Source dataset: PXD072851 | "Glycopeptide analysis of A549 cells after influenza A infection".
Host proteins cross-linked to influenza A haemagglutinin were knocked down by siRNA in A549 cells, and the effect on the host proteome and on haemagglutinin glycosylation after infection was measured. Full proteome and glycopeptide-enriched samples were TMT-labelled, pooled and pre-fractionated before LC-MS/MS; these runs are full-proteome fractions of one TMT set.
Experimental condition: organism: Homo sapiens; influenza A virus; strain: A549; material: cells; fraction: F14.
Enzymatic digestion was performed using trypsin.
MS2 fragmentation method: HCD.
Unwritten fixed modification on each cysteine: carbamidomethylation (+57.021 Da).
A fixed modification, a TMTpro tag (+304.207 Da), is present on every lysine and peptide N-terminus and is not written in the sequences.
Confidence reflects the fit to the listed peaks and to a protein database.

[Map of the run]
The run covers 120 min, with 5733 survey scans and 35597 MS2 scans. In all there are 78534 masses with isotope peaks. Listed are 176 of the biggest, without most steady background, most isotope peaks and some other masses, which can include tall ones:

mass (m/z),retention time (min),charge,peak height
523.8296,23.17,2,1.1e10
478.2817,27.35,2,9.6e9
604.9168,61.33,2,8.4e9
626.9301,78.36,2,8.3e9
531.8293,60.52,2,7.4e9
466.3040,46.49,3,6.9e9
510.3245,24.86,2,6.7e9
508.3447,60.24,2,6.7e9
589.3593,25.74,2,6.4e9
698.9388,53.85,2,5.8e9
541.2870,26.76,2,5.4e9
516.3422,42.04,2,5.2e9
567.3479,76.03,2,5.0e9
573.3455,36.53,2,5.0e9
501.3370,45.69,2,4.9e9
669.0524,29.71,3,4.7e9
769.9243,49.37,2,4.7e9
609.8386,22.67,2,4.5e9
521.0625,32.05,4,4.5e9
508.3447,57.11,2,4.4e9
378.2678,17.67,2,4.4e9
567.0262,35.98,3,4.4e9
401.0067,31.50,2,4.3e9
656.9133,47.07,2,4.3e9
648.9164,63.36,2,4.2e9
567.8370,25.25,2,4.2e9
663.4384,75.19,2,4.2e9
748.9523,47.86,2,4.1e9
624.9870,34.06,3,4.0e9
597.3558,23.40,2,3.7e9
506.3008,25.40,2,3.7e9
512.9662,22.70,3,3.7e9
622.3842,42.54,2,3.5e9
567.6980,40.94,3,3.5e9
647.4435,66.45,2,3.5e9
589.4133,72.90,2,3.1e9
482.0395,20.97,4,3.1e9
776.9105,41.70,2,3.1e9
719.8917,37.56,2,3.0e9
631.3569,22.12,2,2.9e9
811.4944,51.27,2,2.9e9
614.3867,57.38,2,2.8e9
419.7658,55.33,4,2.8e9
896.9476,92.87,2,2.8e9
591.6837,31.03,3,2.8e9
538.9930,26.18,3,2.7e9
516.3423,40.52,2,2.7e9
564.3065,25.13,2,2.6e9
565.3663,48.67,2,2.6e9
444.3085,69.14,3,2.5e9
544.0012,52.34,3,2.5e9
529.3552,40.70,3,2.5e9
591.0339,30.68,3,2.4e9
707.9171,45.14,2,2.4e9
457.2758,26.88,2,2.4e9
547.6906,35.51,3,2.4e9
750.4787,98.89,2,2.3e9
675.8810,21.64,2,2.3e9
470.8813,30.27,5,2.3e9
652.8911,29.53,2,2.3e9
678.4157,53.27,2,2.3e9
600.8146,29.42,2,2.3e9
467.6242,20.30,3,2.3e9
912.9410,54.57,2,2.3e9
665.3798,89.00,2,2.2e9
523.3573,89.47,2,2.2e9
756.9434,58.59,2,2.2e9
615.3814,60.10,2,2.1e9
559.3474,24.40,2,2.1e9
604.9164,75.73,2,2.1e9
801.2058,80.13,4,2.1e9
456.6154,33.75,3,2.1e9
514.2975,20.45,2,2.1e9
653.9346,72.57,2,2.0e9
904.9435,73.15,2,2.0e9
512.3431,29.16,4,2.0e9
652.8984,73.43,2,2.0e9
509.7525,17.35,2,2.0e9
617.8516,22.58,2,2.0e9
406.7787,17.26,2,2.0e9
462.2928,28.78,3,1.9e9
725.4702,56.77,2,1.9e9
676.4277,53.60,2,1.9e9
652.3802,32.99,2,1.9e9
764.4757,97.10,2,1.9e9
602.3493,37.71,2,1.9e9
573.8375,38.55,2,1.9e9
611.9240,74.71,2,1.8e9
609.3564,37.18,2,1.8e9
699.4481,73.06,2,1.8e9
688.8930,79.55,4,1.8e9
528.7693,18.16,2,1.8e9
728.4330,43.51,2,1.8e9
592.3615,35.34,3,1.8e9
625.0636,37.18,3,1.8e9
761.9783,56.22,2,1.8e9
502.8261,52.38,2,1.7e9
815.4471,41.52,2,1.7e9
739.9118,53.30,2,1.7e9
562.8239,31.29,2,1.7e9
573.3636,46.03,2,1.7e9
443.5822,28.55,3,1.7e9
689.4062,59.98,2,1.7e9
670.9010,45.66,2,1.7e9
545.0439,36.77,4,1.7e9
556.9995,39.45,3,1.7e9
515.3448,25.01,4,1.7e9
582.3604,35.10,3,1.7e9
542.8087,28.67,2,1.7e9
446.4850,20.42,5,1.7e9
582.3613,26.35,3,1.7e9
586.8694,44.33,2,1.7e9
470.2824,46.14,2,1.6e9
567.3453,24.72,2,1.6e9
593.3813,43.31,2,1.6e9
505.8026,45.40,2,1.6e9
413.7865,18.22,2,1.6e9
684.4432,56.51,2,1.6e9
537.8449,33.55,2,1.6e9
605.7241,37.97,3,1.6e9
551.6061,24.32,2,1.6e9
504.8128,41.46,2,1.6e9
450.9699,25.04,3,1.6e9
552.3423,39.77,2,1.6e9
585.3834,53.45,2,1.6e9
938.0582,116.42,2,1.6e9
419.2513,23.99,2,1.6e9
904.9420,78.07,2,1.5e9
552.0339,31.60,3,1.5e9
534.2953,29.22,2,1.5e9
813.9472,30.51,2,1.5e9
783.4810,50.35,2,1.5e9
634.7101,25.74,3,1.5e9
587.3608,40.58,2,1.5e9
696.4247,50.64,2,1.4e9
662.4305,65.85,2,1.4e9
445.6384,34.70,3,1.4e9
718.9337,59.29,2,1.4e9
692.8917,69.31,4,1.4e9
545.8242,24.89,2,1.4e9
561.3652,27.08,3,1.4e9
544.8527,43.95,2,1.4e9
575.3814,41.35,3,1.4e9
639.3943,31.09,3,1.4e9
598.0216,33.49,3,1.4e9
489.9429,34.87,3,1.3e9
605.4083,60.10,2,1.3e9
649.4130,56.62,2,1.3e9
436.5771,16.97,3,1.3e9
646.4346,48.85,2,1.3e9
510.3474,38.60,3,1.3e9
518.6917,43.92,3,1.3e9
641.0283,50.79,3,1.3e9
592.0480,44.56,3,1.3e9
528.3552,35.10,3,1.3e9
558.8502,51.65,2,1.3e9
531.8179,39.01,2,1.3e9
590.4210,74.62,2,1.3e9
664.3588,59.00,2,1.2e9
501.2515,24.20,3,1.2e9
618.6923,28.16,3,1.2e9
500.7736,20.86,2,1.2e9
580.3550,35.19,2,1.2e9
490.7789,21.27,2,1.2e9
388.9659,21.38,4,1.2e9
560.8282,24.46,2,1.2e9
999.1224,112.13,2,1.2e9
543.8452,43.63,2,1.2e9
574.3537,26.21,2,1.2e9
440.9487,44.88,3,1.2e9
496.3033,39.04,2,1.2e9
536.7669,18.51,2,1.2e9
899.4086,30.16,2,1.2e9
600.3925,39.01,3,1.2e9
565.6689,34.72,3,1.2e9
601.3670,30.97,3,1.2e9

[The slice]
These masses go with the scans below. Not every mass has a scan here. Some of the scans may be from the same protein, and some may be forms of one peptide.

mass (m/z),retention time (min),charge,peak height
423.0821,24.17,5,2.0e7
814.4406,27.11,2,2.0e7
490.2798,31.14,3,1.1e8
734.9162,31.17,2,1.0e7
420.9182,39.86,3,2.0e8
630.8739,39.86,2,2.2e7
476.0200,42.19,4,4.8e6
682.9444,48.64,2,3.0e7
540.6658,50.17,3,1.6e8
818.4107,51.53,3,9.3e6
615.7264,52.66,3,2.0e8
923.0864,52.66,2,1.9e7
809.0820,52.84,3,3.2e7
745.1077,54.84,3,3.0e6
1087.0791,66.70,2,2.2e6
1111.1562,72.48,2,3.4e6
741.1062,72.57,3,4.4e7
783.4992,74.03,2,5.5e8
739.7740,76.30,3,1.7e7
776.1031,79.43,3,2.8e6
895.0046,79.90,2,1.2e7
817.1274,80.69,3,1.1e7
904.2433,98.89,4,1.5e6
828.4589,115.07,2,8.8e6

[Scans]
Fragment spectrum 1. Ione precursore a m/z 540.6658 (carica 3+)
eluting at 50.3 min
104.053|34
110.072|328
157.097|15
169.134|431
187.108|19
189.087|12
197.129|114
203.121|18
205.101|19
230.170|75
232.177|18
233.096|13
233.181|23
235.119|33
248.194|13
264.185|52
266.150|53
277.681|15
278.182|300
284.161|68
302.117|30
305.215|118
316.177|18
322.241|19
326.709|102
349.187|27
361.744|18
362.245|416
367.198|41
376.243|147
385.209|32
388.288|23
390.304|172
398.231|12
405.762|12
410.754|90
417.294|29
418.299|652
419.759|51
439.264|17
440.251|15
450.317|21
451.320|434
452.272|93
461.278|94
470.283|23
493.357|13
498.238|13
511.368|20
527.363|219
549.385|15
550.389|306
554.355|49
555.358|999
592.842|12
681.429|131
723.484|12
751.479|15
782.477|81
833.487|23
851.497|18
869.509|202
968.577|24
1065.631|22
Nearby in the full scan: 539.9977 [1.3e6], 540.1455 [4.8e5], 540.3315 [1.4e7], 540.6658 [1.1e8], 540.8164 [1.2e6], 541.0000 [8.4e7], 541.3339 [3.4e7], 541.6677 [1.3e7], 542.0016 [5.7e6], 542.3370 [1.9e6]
Marked peaks:
- y1, 451.320
- y2, 550.389
- y3, 681.429
- y4, 782.477
- y5, 869.509
- y6, 968.577
- y7, 1065.631
- b1, 418.299
- b2, 555.358
- b2^2, 278.182
- b3^2, 326.709
- b4, 751.479
- b4^2, 376.243
- b5^2, 419.759
- b6^2, 470.283
- y5-18, 851.497
- y8-18^2, 592.842
- b5-18^2, 410.754
- b6-18^2, 461.278
- a1, 390.304
- a2, 527.363
- a4, 723.484
- internal PV-28, 169.134
- internal VS, 187.108
- internal ST, 189.087
- internal PV, 197.129
- internal TM-28, 205.101
- internal TM, 233.096
- internal HP, 235.119
- internal PVS-18, 266.150
- internal PVS, 284.161
- internal PVST, 385.209
- Imm-M, 104.053
- Imm-H, 110.072
- cleaved tag, 305.215
Putative IDs:
  IHPVSTMVK - very high, 99%
From: L-lactate dehydrogenase B chain (LDHB, P07195)

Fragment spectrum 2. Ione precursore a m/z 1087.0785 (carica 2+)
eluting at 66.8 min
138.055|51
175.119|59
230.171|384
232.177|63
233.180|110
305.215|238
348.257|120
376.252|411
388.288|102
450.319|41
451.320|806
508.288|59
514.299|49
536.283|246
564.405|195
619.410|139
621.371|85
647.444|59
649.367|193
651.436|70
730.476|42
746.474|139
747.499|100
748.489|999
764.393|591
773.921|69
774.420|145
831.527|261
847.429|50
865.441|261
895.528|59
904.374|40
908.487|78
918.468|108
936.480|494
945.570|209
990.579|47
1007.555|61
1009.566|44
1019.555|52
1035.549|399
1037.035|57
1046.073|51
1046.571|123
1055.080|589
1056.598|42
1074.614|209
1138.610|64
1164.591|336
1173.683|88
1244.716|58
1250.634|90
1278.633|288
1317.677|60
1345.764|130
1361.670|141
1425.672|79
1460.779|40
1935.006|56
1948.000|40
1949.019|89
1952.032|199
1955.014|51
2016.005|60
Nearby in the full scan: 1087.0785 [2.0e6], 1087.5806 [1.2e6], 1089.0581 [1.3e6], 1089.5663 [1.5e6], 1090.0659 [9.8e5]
Marked peaks:
- y1, 451.320
- y2, 564.405
- y3, 651.436
- y4, 748.489
- y5, 895.528
- y6, 1009.566
- y7, 1138.610
- b1, 376.252
- b2, 536.283
- b3, 649.367
- b4, 764.393
- b5, 865.441
- b6, 936.480
- b7, 1035.549
- b8, 1164.591
- b9, 1278.633
- b10, 1425.672
- y4-18, 730.476
- y5-64, 831.527
- y6-64, 945.570
- y7-64, 1074.614
- y8-64, 1173.683
- y9-64, 1244.716
- y10-64, 1345.764
- b5-18, 847.429
- b6-18, 918.468
- b10-64, 1361.670
- a1, 348.257
- a2, 508.288
- a3, 621.371
- a6, 908.487
- a7, 1007.555
- a9, 1250.634
- precursor-64^2, 1055.080
- cleaved tag, 305.215
Putative IDs:
  ACLDTAVENM[Oxidation]PSLK - very high, 99%
From: Fatty acid synthase (FASN, P49327)

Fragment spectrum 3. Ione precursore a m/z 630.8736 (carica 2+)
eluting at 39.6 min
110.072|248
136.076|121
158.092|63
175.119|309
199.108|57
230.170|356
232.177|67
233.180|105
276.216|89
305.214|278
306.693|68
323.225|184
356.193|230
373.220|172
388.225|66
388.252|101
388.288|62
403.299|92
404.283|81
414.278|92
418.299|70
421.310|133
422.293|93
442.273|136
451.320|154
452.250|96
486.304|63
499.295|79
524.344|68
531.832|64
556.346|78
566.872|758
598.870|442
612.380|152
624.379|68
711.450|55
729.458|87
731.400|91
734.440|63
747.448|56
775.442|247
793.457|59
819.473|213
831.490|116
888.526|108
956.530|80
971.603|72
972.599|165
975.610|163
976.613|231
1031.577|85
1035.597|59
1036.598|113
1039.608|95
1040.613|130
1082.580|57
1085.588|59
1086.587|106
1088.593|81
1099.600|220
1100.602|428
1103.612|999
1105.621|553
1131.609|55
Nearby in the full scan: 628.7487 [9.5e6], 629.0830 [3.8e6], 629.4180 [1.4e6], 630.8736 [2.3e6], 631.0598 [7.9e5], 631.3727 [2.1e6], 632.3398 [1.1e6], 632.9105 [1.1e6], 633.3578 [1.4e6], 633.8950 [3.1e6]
Marked peaks:
- y1, 175.119
- y3, 373.220
- y4, 486.304
- y7, 819.473
- b1, 442.273
- b2, 499.295
- b3, 612.380
- b4, 775.442
- b4^2, 388.225
- b5, 888.526
- y1-17, 158.092
- y3-17, 356.193
- a1, 414.278
- a4, 747.448
- Imm-H, 110.072
- Imm-Y, 136.076
- cleaved tag, 305.214
Putative IDs:
  HGLYLPTR - very high, 99%
From: Fatty acid synthase (FASN, P49327)

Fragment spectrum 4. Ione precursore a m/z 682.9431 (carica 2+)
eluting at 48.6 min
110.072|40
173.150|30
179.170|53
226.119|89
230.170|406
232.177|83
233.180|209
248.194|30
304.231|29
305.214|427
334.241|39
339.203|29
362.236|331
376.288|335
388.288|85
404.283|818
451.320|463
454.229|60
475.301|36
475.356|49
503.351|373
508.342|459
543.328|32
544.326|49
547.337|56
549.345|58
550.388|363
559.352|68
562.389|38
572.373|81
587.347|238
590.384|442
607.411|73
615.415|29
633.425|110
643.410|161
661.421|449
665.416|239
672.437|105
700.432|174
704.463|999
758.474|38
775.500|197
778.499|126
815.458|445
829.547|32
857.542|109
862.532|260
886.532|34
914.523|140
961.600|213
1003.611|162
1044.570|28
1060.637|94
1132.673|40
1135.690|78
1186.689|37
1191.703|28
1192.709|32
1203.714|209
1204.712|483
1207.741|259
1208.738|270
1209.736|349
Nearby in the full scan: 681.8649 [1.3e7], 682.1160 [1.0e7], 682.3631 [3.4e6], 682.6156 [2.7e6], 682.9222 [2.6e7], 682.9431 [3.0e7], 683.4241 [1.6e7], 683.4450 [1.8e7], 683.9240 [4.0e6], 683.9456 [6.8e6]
Marked peaks:
- y1, 451.320
- y2, 508.342
- y3, 607.411
- y4, 704.463
- y5, 775.500
- y6, 862.532
- y7, 961.600
- b1, 404.283
- b2, 503.351
- b3, 590.384
- b4, 661.421
- b5, 758.474
- b6, 857.542
- b3-18, 572.373
- b4-18, 643.410
- a1, 376.288
- a2, 475.356
- a3, 562.389
- a4, 633.425
- a6, 829.547
- cleaved tag, 305.214
Putative IDs:
  VVSAPVGK - very high, 99%
From: Origin recognition complex subunit 2 (ORC2, Q13416)
Another precursor seems to contribute: GPQIDVK [z=2] - y2 550.388, b3 587.347, y3 665.416, b4 700.432, y4 778.499, b5 815.458, b6 914.523, y6 1003.611

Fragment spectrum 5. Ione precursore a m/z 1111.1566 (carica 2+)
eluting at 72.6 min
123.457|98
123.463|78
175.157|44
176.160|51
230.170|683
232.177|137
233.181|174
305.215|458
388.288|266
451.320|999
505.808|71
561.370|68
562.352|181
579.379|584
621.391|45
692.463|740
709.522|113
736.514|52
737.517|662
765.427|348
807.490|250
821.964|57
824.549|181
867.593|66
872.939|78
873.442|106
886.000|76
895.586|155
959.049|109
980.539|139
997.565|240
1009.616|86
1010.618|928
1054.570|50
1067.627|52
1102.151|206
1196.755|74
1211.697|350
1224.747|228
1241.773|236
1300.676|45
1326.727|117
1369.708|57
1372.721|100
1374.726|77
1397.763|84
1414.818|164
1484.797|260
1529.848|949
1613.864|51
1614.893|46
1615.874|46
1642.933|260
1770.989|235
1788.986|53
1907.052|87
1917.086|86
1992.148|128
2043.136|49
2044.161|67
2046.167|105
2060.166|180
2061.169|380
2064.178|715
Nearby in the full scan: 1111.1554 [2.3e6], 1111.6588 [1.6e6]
Marked peaks:
- y1, 451.320
- y2, 579.379
- y3, 692.463
- y4, 807.490
- y5, 997.565
- y7, 1211.697
- y8, 1326.727
- y9, 1397.763
- y10, 1484.797
- b1, 737.517
- b2, 824.549
- b3, 895.586
- b4, 1010.618
- b6, 1224.747
- b7, 1414.818
- b8, 1529.848
- b8^2, 765.427
- b9, 1642.933
- b9^2, 821.964
- b10, 1770.989
- b10^2, 886.000
- y2-18, 561.370
- y2-17, 562.352
- y5-17, 980.539
- a1, 709.522
- a3, 867.593
- a6, 1196.755
- precursor-18^2, 1102.151
- cleaved tag, 305.215
Putative IDs:
  KSADTLW[Trp->Kynurenin]DIQK - high, 90%
From: L-lactate dehydrogenase B chain (LDHB, P07195)

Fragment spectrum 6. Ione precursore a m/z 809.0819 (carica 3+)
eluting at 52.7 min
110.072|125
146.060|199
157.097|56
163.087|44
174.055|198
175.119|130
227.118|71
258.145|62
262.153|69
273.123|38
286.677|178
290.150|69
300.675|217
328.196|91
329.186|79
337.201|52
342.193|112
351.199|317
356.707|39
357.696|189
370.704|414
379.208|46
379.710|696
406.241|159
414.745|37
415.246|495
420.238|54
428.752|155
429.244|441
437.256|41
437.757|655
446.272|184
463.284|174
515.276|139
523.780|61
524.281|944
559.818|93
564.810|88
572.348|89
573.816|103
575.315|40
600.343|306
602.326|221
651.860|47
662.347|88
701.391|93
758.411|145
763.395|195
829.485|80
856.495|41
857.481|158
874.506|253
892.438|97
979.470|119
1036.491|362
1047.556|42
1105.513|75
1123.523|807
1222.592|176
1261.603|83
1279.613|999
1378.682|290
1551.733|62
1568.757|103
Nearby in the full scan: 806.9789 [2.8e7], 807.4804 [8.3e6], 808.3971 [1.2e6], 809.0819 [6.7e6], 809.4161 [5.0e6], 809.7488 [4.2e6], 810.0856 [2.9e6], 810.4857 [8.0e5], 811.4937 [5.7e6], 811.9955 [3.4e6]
Marked peaks:
- y1, 175.119
- y2, 262.153
- y4, 446.272
- y5, 575.315
- y6, 662.347
- y7, 763.395
- y8, 892.438
- y9, 979.470
- y10, 1036.491
- y11, 1123.523
- y12, 1222.592
- y13, 1279.613
- y14, 1378.682
- y15, 1568.757
- b2, 463.284
- b3, 600.343
- b3^2, 300.675
- b4, 701.391
- b4^2, 351.199
- b5, 758.411
- b5^2, 379.710
- b6, 857.481
- b6^2, 429.244
- b7, 1047.556
- b7^2, 524.281
- b8^2, 573.816
- b9^2, 602.326
- b10^2, 651.860
- y11-18, 1105.513
- y13-18, 1261.603
- y15-17, 1551.733
- b4-18^2, 342.193
- b5-18^2, 370.704
- b6-18^2, 420.238
- b7-18^2, 515.276
- b8-18^2, 564.810
- a3, 572.348
- a6, 829.485
- internal GV, 157.097
- internal TGV, 258.145
- internal VW[Trp->Kynurenin], 290.150
- Imm-H, 110.072
Putative IDs:
  GTHTGVW[Trp->Kynurenin]VGVSGSETSEALSR - high, 90%
From: Fatty acid synthase (FASN, P49327)

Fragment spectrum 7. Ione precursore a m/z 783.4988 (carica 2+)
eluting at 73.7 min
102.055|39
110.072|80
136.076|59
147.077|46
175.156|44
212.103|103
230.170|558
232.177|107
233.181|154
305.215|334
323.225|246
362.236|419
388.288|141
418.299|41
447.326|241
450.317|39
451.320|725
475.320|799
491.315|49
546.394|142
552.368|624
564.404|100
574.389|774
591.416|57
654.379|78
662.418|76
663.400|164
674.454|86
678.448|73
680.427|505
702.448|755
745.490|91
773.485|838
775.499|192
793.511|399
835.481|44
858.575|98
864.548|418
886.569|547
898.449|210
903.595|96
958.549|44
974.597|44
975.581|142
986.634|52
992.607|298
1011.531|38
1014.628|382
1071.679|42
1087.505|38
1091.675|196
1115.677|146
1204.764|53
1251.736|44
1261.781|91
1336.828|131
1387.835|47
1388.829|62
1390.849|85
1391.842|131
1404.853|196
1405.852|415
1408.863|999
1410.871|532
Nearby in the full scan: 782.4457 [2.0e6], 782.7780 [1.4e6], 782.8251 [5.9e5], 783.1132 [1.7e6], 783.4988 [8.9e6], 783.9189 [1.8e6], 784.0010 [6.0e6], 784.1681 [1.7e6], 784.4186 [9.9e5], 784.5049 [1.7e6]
Marked peaks:
- y1, 451.320
- y2, 552.368
- y3, 680.427
- y4, 793.511
- y5, 864.548
- y6, 992.607
- y7, 1091.675
- y8, 1204.764
- b1, 362.236
- b2, 475.320
- b3, 574.389
- b4, 702.448
- b5, 773.485
- b6, 886.569
- b7, 1014.628
- b8, 1115.677
- y3-18, 662.418
- y3-17, 663.400
- y4-18, 775.499
- y6-18, 974.597
- y6-17, 975.581
- a2, 447.326
- a3, 546.394
- a4, 674.454
- a5, 745.490
- a6, 858.575
- a7, 986.634
- cleaved tag, 305.215
Putative IDs:
  GLVQALQTK - very high, 99%
From: Fatty acid synthase (FASN, P49327)

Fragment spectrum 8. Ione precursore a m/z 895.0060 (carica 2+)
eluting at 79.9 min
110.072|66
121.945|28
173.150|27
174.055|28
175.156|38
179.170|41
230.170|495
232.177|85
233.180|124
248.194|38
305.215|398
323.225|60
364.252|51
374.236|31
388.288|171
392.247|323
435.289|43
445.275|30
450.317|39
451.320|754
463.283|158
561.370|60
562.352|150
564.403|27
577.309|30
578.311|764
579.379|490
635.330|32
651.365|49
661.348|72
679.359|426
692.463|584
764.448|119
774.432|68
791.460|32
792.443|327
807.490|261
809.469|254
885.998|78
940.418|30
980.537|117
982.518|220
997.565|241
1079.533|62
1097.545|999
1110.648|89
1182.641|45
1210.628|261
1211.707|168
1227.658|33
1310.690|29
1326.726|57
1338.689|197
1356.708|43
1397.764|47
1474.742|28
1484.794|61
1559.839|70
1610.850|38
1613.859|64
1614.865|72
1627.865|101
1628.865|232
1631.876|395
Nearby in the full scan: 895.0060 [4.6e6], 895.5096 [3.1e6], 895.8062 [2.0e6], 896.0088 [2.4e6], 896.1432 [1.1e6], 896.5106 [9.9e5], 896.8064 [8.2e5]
Compared with scan 5, this peptide measures about 432.30 Da lighter. The peaks in common include scan 5's y1, y2, y3, y4, y5, y7, y8 and y9. Shifted by that mass: scan 5's b2 to 392.247 (b1 here), b3 to 463.283 (b2 here), b4 to 578.311 (b3 here), b6 to 792.443 (b5 here), b7 to 982.518 (b6 here).
Marked peaks:
- y1, 451.320
- y2, 579.379
- y3, 692.463
- y4, 807.490
- y5, 997.565
- y6, 1110.648
- y7, 1211.707
- y8, 1326.726
- y9, 1397.764
- b1, 392.247
- b2, 463.283
- b3, 578.311
- b4, 679.359
- b5, 792.443
- b6, 982.518
- b7, 1097.545
- b8, 1210.628
- b9, 1338.689
- y2-18, 561.370
- y2-17, 562.352
- y5-17, 980.537
- b2-18, 445.275
- b4-18, 661.348
- b5-18, 774.432
- b7-18, 1079.533
- a1, 364.252
- a2, 435.289
- a4, 651.365
- a5, 764.448
- a8, 1182.641
- a9, 1310.690
- precursor-18^2, 885.998
- cleaved tag, 305.215
Putative IDs:
  SADTLW[Trp->Kynurenin]DIQK - high, 90%
From: L-lactate dehydrogenase B chain (LDHB, P07195)

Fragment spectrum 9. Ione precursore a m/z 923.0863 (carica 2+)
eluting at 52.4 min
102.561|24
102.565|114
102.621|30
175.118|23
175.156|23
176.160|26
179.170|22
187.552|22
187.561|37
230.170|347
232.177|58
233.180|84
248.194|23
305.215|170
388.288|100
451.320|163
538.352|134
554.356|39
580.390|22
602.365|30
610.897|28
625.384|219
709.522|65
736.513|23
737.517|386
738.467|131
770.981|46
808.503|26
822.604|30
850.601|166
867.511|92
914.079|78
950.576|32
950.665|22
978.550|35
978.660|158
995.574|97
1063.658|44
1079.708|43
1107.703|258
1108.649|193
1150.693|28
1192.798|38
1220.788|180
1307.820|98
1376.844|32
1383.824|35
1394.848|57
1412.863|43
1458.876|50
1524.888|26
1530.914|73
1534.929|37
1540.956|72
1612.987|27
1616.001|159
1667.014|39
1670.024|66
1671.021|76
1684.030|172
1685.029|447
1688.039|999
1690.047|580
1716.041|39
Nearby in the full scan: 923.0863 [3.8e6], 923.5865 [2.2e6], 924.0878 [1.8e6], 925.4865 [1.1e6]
Marked peaks:
- y1, 451.320
- y2, 538.352
- y3, 625.384
- y4, 738.467
- y5, 867.511
- y6, 995.574
- y7, 1108.649
- b1, 737.517
- b2, 850.601
- b3, 978.660
- b4, 1107.703
- b4^2, 554.356
- b5, 1220.788
- b5^2, 610.897
- b6, 1307.820
- b7, 1394.848
- y6-17, 978.550
- b7-18, 1376.844
- a1, 709.522
- a2, 822.604
- a3, 950.665
- a4, 1079.708
- a5, 1192.798
- precursor-18^2, 914.079
- cleaved tag, 305.215
Putative IDs:
  KLQELSSK - very high, 99%
From: Fatty acid synthase (FASN, P49327)

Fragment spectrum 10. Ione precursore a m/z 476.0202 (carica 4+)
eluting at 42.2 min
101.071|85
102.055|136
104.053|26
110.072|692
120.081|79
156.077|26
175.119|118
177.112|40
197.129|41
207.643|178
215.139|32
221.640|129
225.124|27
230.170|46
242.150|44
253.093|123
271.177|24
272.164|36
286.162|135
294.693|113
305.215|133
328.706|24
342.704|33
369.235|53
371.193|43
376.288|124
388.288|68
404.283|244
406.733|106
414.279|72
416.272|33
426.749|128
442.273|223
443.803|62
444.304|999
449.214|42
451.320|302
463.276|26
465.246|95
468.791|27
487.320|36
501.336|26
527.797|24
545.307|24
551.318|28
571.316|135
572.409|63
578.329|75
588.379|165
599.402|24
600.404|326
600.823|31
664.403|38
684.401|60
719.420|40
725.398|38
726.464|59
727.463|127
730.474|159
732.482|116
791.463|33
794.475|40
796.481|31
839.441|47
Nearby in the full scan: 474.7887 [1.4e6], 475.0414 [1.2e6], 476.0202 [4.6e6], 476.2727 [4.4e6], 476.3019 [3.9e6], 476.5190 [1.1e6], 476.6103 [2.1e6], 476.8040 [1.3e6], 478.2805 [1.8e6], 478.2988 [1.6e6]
Marked peaks:
- y1, 451.320
- y2, 588.379
- y2^2, 294.693
- y3, 719.420
- y6^2, 545.307
- b1, 442.273
- b1^2, 221.640
- b2, 571.316
- b2^2, 286.162
- b3, 684.401
- b3^2, 342.704
- b4^2, 406.733
- b5^2, 463.276
- b6^2, 527.797
- y7-17^2, 600.823
- a1, 414.279
- internal ELQ, 371.193
- Imm-Q, 101.071
- Imm-E, 102.055
- Imm-M, 104.053
- Imm-H, 110.072
- cleaved tag, 305.215
Putative IDs:
  HELQLEQMHK - very high, 99%
From: Serine/threonine-protein kinase 10 (STK10, O94804)

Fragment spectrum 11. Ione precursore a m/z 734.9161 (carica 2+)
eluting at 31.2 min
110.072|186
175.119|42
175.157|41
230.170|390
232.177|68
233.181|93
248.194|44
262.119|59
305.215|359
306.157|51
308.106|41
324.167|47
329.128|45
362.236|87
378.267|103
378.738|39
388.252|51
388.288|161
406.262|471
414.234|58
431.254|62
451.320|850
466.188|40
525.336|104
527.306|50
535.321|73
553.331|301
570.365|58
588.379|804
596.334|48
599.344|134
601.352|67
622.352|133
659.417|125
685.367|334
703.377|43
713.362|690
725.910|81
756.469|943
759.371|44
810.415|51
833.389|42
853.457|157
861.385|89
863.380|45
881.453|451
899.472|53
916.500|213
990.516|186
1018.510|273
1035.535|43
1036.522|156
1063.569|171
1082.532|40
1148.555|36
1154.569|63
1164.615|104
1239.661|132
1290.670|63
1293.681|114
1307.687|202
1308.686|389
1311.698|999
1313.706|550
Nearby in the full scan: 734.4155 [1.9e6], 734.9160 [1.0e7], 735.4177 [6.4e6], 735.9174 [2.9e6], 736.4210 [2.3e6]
Marked peaks:
- y1, 451.320
- y2, 588.379
- y3, 659.417
- y4, 756.469
- y4^2, 378.738
- y5, 916.500
- y6, 1063.569
- b1, 406.262
- b2, 553.331
- b3, 713.362
- b4, 810.415
- b5, 881.453
- b6, 1018.510
- y2-18, 570.365
- y5-17, 899.472
- b2-18, 535.321
- a1, 378.267
- a2, 525.336
- a3, 685.367
- a5, 853.457
- a6, 990.516
- precursor-18^2, 725.910
- internal PAH, 306.157
- internal FC, 308.106
- internal CPA, 329.128
- internal CPAH, 466.188
- Imm-H, 110.072
- cleaved tag, 305.215
Putative IDs:
  TFCPAHK - very high, 99%
From: Fatty acid synthase (FASN, P49327)

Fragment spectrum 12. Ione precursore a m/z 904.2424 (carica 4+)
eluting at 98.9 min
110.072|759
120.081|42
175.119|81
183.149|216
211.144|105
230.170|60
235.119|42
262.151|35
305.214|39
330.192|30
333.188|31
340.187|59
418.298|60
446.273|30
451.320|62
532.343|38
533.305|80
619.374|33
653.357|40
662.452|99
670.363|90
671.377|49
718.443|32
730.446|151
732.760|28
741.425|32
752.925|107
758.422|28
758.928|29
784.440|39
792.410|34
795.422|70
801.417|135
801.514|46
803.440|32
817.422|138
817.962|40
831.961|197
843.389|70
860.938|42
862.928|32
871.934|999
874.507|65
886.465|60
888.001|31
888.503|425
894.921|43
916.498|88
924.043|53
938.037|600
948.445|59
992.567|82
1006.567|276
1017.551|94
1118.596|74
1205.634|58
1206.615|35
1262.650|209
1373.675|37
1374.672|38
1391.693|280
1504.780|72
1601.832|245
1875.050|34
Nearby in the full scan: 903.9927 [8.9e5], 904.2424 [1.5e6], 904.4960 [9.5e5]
Marked peaks:
- y1, 175.119
- y2, 262.151
- y3, 333.188
- y4, 446.273
- y5, 533.305
- y6, 670.363
- y8, 916.498
- y9, 1017.551
- y10, 1118.596
- y11, 1205.634
- y12, 1262.650
- y13, 1391.693
- y14, 1504.780
- y15, 1601.832
- y15^2, 801.417
- b1, 418.298
- b2, 532.343
- b3, 619.374
- b4, 718.443
- b9^2, 653.357
- b11^2, 758.422
- b12^2, 831.961
- b13^2, 888.503
- b14^2, 938.037
- b15^2, 1006.567
- b15^3, 671.377
- b17^3, 741.425
- b18^3, 784.440
- b19^3, 803.440
- y13-18, 1373.675
- y13-17, 1374.672
- y15-18^2, 792.410
- y16-18^2, 860.938
- internal PL-28, 183.149
- internal PL, 211.144
- internal HP, 235.119
- internal PIE, 340.187
- Imm-H, 110.072
- Imm-F, 120.081
- cleaved tag, 305.214
- b11^2 13C, 758.928
Putative IDs:
  LNSVQSSERPLFLVHPIEGSTTVFHSLASR as its M+1 isotope - very high, 99%
From: Fatty acid synthase (FASN, P49327)

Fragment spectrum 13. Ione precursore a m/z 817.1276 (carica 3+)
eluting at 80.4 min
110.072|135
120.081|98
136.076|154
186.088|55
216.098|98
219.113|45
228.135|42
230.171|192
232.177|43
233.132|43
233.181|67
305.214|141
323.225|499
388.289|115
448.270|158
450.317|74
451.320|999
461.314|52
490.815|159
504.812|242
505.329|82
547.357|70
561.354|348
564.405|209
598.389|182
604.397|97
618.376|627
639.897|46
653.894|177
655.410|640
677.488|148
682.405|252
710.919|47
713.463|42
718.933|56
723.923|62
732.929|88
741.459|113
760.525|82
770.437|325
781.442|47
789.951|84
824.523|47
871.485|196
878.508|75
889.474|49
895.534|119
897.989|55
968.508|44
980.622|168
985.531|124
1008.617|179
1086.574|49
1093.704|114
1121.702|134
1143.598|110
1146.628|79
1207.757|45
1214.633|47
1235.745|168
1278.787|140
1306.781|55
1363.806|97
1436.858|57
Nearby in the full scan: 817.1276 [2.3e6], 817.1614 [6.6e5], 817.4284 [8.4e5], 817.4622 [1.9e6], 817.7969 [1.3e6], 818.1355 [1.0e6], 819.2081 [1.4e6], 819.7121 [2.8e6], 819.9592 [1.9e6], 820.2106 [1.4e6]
Marked peaks:
- y1, 451.320
- y2, 598.389
- y3, 655.410
- y4, 770.437
- y5, 871.485
- y6, 985.531
- y7, 1086.574
- y8, 1143.598
- y9, 1214.633
- b1, 461.314
- b5, 895.534
- b5^2, 448.270
- b6, 1008.617
- b6^2, 504.812
- b7, 1121.702
- b7^2, 561.354
- b8, 1235.745
- b8^2, 618.376
- b9, 1306.781
- b9^2, 653.894
- b10, 1363.806
- b10^2, 682.405
- b11^2, 732.929
- b12^2, 789.951
- b14^2, 897.989
- y6-17, 968.508
- b5-17, 878.508
- b11-18^2, 723.923
- b12-17^2, 781.442
- b14-17^2, 889.474
- a6, 980.622
- a7, 1093.704
- a8, 1207.757
- a9, 1278.787
- internal NA, 186.088
- internal TN, 216.098
- internal LN, 228.135
- Imm-F, 120.081
- Imm-Y, 136.076
- cleaved tag, 305.214
Putative IDs:
  RVYATILNAGTNTDGFK - very high, 99%
From: Fatty acid synthase (FASN, P49327)

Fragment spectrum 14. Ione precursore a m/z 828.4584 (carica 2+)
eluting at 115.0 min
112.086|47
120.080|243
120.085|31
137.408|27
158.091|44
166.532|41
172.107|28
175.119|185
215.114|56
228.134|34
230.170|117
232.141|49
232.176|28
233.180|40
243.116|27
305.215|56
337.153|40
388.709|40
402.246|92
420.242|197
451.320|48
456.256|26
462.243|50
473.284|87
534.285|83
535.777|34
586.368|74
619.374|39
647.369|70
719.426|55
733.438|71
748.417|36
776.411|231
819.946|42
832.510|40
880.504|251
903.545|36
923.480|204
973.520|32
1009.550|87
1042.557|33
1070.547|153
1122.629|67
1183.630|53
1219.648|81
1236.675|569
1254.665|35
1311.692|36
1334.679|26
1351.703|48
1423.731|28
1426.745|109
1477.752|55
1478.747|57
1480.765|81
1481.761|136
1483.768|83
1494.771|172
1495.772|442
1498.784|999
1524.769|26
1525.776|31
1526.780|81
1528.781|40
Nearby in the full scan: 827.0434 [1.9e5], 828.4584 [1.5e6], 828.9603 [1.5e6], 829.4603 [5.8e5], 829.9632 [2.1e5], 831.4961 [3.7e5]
Marked peaks:
- y1, 175.119
- y2, 232.141
- y4, 402.246
- y5, 473.284
- y6, 586.368
- y7, 733.438
- y8, 880.504
- y9, 1009.550
- y10, 1122.629
- y11, 1236.675
- b1, 420.242
- b2, 534.285
- b3, 647.369
- b4, 776.411
- b5, 923.480
- b6, 1070.547
- b7, 1183.630
- b8, 1254.665
- b9, 1311.692
- y1-17, 158.091
- y2-17, 215.114
- y5-17, 456.256
- y11-17, 1219.648
- a3, 619.374
- a4, 748.417
- a6, 1042.557
- precursor-17^2, 819.946
- internal NL, 228.134
- Imm-R-17, 112.086
- Imm-F, 120.080
- cleaved tag, 305.215
Putative IDs:
  DNLEFFLAGIGR - very high, 99%
From: Fatty acid synthase (FASN, P49327)

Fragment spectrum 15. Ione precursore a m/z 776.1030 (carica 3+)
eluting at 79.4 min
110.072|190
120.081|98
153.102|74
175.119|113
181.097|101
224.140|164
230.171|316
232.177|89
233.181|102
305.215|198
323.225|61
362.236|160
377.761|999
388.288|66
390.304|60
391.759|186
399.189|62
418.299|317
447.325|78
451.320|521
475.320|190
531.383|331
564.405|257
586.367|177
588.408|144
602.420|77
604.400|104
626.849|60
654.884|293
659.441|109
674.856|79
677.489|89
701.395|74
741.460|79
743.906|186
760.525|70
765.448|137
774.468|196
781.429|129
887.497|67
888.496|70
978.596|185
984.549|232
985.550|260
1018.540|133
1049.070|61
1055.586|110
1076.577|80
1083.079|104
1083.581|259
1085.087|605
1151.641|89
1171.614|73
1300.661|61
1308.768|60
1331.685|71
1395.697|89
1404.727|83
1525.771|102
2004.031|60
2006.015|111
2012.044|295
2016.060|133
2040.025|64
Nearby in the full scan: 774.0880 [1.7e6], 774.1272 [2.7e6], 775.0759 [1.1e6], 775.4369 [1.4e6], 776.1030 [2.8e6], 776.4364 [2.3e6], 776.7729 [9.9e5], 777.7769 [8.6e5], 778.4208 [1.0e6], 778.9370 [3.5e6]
Marked peaks:
- y1, 451.320
- y2, 564.405
- y5, 978.596
- y8, 1308.768
- y8^2, 654.884
- b1, 362.236
- b2, 475.320
- b3, 588.408
- b4, 659.441
- b5, 774.468
- b7, 1018.540
- b10^2, 674.856
- y3-17, 765.448
- b10-17, 1331.685
- a2, 447.325
- cleaved tag, 305.215
Putative IDs:
  GILADEDSSRPVW[Dioxidation]LK - high, 90%
From: Fatty acid synthase (FASN, P49327)

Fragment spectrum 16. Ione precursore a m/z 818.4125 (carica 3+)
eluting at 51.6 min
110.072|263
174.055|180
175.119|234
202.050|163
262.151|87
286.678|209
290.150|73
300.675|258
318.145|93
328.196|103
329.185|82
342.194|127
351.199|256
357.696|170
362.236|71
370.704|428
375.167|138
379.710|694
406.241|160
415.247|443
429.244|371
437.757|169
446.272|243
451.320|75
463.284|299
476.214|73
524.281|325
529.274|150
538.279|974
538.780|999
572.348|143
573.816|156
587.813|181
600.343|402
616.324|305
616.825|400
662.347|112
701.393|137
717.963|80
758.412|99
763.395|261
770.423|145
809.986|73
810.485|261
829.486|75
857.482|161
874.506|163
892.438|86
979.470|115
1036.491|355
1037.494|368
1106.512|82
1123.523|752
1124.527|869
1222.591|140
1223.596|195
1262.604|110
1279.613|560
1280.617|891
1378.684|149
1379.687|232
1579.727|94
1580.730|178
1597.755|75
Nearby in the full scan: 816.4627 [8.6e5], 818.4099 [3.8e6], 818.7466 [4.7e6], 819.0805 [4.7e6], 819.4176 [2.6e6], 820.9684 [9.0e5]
Compared with scan 6, this peptide measures about 27.99 Da heavier. The peaks in common include scan 6's y7, y8, y9, y10, y11, y12, y13 and y14. Moved by the same mass, divided by the ion's charge: scan 6's b7^2 to 538.279, b8^2 to 587.813, b9^2 to 616.324.
Marked peaks:
- y1, 175.119
- y2, 262.151
- y4, 446.272
- y6, 662.347
- y7, 763.395
- y8, 892.438
- y9, 979.470
- y10, 1036.491
- y11, 1123.523
- y12, 1222.591
- y13, 1279.613
- y14, 1378.684
- b1, 362.236
- b2, 463.284
- b3, 600.343
- b3^2, 300.675
- b4, 701.393
- b4^2, 351.199
- b5, 758.412
- b5^2, 379.710
- b6, 857.482
- b6^2, 429.244
- b7^2, 538.279
- b8^2, 587.813
- b9^2, 616.324
- y15-17, 1579.727
- y20-18^2, 1037.494
- b4-18^2, 342.194
- b5-18^2, 370.704
- b7-18^2, 529.274
- a3, 572.348
- a6, 829.486
- internal VW[Dioxidation]-28, 290.150
- internal VW[Dioxidation], 318.145
- internal GVW[Dioxidation], 375.167
- internal TGVW[Dioxidation], 476.214
- Imm-H, 110.072
- b7^2 13C, 538.780
- b9^2 13C, 616.825
- y11 13C, 1124.527
- y12 13C, 1223.596
- y14 13C, 1379.687
- y15-17 13C, 1580.730
Putative IDs:
  GTHTGVW[Dioxidation]VGVSGSETSEALSR - high, 90%
From: Fatty acid synthase (FASN, P49327)

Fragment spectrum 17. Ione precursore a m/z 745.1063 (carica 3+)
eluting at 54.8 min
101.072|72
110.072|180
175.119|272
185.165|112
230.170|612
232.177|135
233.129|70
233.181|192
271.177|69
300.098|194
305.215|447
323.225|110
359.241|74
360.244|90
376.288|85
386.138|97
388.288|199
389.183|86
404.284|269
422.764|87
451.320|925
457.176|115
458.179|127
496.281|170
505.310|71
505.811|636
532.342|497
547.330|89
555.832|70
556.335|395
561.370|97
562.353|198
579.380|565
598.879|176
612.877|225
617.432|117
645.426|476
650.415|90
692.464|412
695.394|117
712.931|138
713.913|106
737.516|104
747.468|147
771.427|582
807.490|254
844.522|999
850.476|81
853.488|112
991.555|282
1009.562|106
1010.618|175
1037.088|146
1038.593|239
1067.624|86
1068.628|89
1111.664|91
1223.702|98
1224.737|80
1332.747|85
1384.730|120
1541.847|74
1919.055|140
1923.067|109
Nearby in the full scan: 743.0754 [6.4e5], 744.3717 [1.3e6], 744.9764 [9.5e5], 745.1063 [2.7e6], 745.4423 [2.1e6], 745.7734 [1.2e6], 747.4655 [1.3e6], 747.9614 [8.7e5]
Against scan 5, this peptide measures about 12.00 Da heavier. Shared peaks include that scan's b1, b4, b6, y1, y2, y3 and y4. Shifted by that mass, divided by the ion's charge: that scan's b8 to 1541.847, b8^2 to 771.427, y5 to 1009.562, y7 to 1223.702.
Marked peaks:
- y1, 451.320
- y2, 579.380
- y3, 692.464
- y4, 807.490
- y5, 1009.562
- y7, 1223.702
- b1, 737.516
- b4, 1010.618
- b4^2, 505.811
- b5, 1111.664
- b5^2, 556.335
- b6, 1224.737
- b6^2, 612.877
- b7^2, 713.913
- b8, 1541.847
- b8^2, 771.427
- y2-18, 561.370
- y2-17, 562.353
- y5-18, 991.555
- y5-18^2, 496.281
- b5-18^2, 547.330
- Imm-Q, 101.072
- cleaved tag, 305.215
Putative IDs:
  KSADTLW[Oxidation]DIQK - high, 90%
From: L-lactate dehydrogenase B chain (LDHB, P07195)

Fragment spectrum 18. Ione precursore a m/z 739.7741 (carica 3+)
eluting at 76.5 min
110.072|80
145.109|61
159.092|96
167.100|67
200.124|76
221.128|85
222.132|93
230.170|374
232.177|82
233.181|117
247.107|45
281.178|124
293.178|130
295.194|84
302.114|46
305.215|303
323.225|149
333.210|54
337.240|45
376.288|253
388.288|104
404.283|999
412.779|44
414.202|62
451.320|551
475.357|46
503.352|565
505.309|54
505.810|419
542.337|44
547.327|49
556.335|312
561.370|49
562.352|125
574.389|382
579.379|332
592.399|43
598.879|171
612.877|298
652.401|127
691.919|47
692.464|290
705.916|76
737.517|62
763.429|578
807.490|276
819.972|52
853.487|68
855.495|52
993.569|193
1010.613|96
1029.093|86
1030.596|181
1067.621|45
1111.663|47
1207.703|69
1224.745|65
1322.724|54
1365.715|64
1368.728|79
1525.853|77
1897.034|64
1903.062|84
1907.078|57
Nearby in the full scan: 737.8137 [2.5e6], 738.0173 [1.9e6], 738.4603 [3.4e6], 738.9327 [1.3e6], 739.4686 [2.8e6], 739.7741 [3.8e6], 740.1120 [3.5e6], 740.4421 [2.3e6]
Against scan 5, this peptide measures about 4.00 Da lighter. Recurring here: that scan's b1, b4, b6, y1, y2, y3 and y4. Shifted by that mass, divided by the ion's charge: scan 5's b8 to 1525.853, b8^2 to 763.429, b9^2 to 819.972, y5 to 993.569, y7 to 1207.703.
Marked peaks:
- y1, 451.320
- y2, 579.379
- y3, 692.464
- y4, 807.490
- y5, 993.569
- y7, 1207.703
- y8, 1322.724
- b1, 737.517
- b2^2, 412.779
- b4, 1010.613
- b4^2, 505.810
- b5, 1111.663
- b5^2, 556.335
- b6, 1224.745
- b6^2, 612.877
- b7^2, 705.916
- b8, 1525.853
- b8^2, 763.429
- b9^2, 819.972
- y2-18, 561.370
- y2-17, 562.352
- b5-18^2, 547.327
- internal WD, 302.114
- Imm-W, 159.092
- cleaved tag, 305.215
Putative IDs:
  KSADTLWDIQK - very high, 99%
From: L-lactate dehydrogenase B chain (LDHB, P07195)

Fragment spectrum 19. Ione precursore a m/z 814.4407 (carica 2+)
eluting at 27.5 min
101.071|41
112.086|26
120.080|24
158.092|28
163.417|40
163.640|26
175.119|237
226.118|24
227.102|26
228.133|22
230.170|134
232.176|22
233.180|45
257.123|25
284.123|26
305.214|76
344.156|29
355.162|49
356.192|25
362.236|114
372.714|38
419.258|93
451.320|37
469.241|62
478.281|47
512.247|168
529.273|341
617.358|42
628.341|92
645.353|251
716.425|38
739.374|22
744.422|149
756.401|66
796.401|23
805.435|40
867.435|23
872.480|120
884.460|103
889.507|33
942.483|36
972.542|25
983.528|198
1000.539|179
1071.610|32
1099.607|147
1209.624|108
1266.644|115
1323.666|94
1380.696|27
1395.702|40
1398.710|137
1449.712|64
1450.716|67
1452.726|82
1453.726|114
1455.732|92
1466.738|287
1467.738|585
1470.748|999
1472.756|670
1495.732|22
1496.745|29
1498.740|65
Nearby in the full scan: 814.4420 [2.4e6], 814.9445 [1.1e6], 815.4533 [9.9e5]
Marked peaks:
- y1, 175.119
- y5, 529.273
- y6, 628.341
- y7, 756.401
- y8, 884.460
- y9, 983.528
- y11, 1209.624
- y12, 1266.644
- b1, 362.236
- b2, 419.258
- b4, 645.353
- b5, 744.422
- b6, 872.480
- b7, 1000.539
- b8, 1099.607
- y1-17, 158.092
- y3-17, 344.156
- y5-17, 512.247
- y7-17, 739.374
- y8-17, 867.435
- a4, 617.358
- a5, 716.425
- a7, 972.542
- a8, 1071.610
- precursor-18^2, 805.435
- internal PAG, 226.118
- internal GPE, 284.123
- internal PAGE, 355.162
- internal VQQ, 356.192
- Imm-Q, 101.071
- Imm-R-17, 112.086
- cleaved tag, 305.214
Putative IDs:
  GGPEVQQVPAGER - very high, 99%
From: Fatty acid synthase (FASN, P49327)

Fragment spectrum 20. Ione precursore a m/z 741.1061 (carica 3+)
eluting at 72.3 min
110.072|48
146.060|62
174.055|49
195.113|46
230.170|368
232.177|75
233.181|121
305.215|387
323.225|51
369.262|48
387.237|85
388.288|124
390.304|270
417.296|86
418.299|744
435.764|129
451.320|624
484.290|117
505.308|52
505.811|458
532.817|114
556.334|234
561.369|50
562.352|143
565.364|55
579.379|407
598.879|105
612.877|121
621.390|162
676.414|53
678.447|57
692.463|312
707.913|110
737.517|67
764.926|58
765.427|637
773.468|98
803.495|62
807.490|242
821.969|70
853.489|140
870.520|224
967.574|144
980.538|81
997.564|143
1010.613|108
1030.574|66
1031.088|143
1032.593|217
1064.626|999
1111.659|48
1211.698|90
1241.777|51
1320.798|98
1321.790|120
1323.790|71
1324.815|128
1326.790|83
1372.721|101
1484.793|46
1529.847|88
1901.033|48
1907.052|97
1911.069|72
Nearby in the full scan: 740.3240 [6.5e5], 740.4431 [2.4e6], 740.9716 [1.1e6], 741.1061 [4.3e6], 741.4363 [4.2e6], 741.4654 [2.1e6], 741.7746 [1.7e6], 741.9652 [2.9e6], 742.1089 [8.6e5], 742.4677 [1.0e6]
Same neutral mass as scan 5, at another charge and at about the same time. Shared peaks include that scan's b9^2, y1, y2, y3, y4, y5, y7 and y10.
Marked peaks:
- y1, 451.320
- y2, 579.379
- y3, 692.463
- y4, 807.490
- y5, 997.564
- y7, 1211.698
- y10, 1484.793
- b1, 737.517
- b1^2, 369.262
- b4, 1010.613
- b4^2, 505.811
- b5, 1111.659
- b5^2, 556.334
- b6^2, 612.877
- b7^2, 707.913
- b8, 1529.847
- b8^2, 765.427
- b9^2, 821.969
- y2-18, 561.369
- y2-17, 562.352
- y5-17, 980.538
- cleaved tag, 305.215
Putative IDs:
  KSADTLW[Trp->Kynurenin]DIQK - high, 90%
From: L-lactate dehydrogenase B chain (LDHB, P07195)

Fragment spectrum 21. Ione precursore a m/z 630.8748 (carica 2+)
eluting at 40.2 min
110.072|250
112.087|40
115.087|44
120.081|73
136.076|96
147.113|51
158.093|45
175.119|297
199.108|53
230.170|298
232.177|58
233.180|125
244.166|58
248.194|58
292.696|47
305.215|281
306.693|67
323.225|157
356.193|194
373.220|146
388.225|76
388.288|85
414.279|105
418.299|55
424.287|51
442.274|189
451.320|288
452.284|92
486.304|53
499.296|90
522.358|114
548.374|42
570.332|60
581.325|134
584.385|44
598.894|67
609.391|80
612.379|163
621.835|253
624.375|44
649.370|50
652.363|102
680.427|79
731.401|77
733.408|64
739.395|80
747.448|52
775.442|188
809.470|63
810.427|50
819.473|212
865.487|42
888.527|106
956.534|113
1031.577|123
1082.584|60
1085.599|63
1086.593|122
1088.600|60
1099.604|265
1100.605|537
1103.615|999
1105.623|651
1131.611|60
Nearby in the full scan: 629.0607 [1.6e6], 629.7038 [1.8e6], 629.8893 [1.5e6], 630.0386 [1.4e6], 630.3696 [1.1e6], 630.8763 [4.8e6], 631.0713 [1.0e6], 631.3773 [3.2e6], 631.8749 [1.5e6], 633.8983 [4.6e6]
The same precursor as scan 3. Shared peaks include that scan's b3, b4, b4^2, b5, y1, y3, y4 and y7.
Marked peaks:
- y1, 175.119
- y3, 373.220
- y4, 486.304
- y5, 649.370
- y7, 819.473
- b1, 442.274
- b2, 499.296
- b3, 612.379
- b4, 775.442
- b4^2, 388.225
- b5, 888.527
- y1-17, 158.093
- y3-17, 356.193
- a1, 414.279
- a3, 584.385
- a4, 747.448
- Imm-H, 110.072
- Imm-R-17, 112.087
- Imm-Y, 136.076
- cleaved tag, 305.215
Putative IDs:
  HGLYLPTR - very high, 99%
From: Fatty acid synthase (FASN, P49327)

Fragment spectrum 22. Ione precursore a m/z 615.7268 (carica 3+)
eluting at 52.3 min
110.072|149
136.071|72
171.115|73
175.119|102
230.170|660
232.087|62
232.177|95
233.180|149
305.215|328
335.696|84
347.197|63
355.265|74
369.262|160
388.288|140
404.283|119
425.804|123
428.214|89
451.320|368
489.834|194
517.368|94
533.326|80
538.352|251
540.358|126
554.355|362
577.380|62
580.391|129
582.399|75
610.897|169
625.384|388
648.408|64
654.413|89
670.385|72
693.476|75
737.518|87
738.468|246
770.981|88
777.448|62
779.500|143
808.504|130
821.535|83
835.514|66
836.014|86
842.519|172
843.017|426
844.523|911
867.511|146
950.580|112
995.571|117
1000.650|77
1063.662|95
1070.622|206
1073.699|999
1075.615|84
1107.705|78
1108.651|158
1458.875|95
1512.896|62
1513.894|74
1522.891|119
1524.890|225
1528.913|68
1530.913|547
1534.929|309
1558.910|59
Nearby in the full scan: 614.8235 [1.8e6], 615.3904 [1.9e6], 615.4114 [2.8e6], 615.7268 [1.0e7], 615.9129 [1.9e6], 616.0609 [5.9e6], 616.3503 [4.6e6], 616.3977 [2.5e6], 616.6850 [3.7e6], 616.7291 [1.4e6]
Same neutral mass as scan 9, at another charge and at about the same time. Shared peaks include scan 9's b5^2, y1, y2, y3, y4, y5, y6 and y7.
Marked peaks:
- y1, 451.320
- y2, 538.352
- y3, 625.384
- y4, 738.468
- y5, 867.511
- y6, 995.571
- y7, 1108.651
- b1, 737.518
- b1^2, 369.262
- b2^2, 425.804
- b3^2, 489.834
- b4, 1107.705
- b4^2, 554.355
- b5^2, 610.897
- b6^2, 654.413
- cleaved tag, 305.215
Putative IDs:
  KLQELSSK - very high, 99%
From: Fatty acid synthase (FASN, P49327)

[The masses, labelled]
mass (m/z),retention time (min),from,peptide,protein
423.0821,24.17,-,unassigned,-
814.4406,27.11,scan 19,GGPEVQQVPAGER,FASN
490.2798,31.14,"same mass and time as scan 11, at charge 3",TFCPAHK,FASN
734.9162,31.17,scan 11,TFCPAHK,FASN
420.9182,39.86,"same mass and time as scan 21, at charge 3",HGLYLPTR,FASN
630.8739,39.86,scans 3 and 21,HGLYLPTR,FASN
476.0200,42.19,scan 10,HELQLEQMHK,STK10
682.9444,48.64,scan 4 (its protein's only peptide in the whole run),VVSAPVGK,ORC2 (rests on one peptide)
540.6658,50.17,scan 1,IHPVSTMVK,LDHB
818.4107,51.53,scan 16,GTHTGVW[Dioxidation]VGVSGSETSEALSR,FASN
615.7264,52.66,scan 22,KLQELSSK,FASN
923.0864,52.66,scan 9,KLQELSSK,FASN
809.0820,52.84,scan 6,GTHTGVW[Trp->Kynurenin]VGVSGSETSEALSR,FASN
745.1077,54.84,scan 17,KSADTLW[Oxidation]DIQK,LDHB
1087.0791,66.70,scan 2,ACLDTAVENM[Oxidation]PSLK,FASN
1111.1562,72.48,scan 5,KSADTLW[Trp->Kynurenin]DIQK,LDHB
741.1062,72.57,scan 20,KSADTLW[Trp->Kynurenin]DIQK,LDHB
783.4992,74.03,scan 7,GLVQALQTK,FASN
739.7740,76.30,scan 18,KSADTLWDIQK,LDHB
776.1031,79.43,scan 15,GILADEDSSRPVW[Dioxidation]LK,FASN
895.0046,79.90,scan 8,SADTLW[Trp->Kynurenin]DIQK,LDHB
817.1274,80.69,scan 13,RVYATILNAGTNTDGFK,FASN
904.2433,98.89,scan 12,LNSVQSSERPLFLVHPIEGSTTVFHSLASR as its M+1 isotope,FASN
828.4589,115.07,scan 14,DNLEFFLAGIGR,FASN

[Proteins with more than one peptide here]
- Scans 1, 5, 8, 17, 18 and 20: 3 peptides of L-lactate dehydrogenase B chain (LDHB, P07195). These scans cover residues 271-279 and 319-329 of its 334 residues.
- Scans 2, 3, 6, 7, 9, 11, 12, 13, 14, 15, 16, 19, 21 and 22: 11 peptides of Fatty acid synthase (FASN, P49327). These scans cover residues 102-122, 241-257, 478-490, 791-802, 1044-1051, 1143-1151, 1226-1239, 1430-1444, 1879-1885, 2186-2193 and 2234-2263 of its 2511 residues.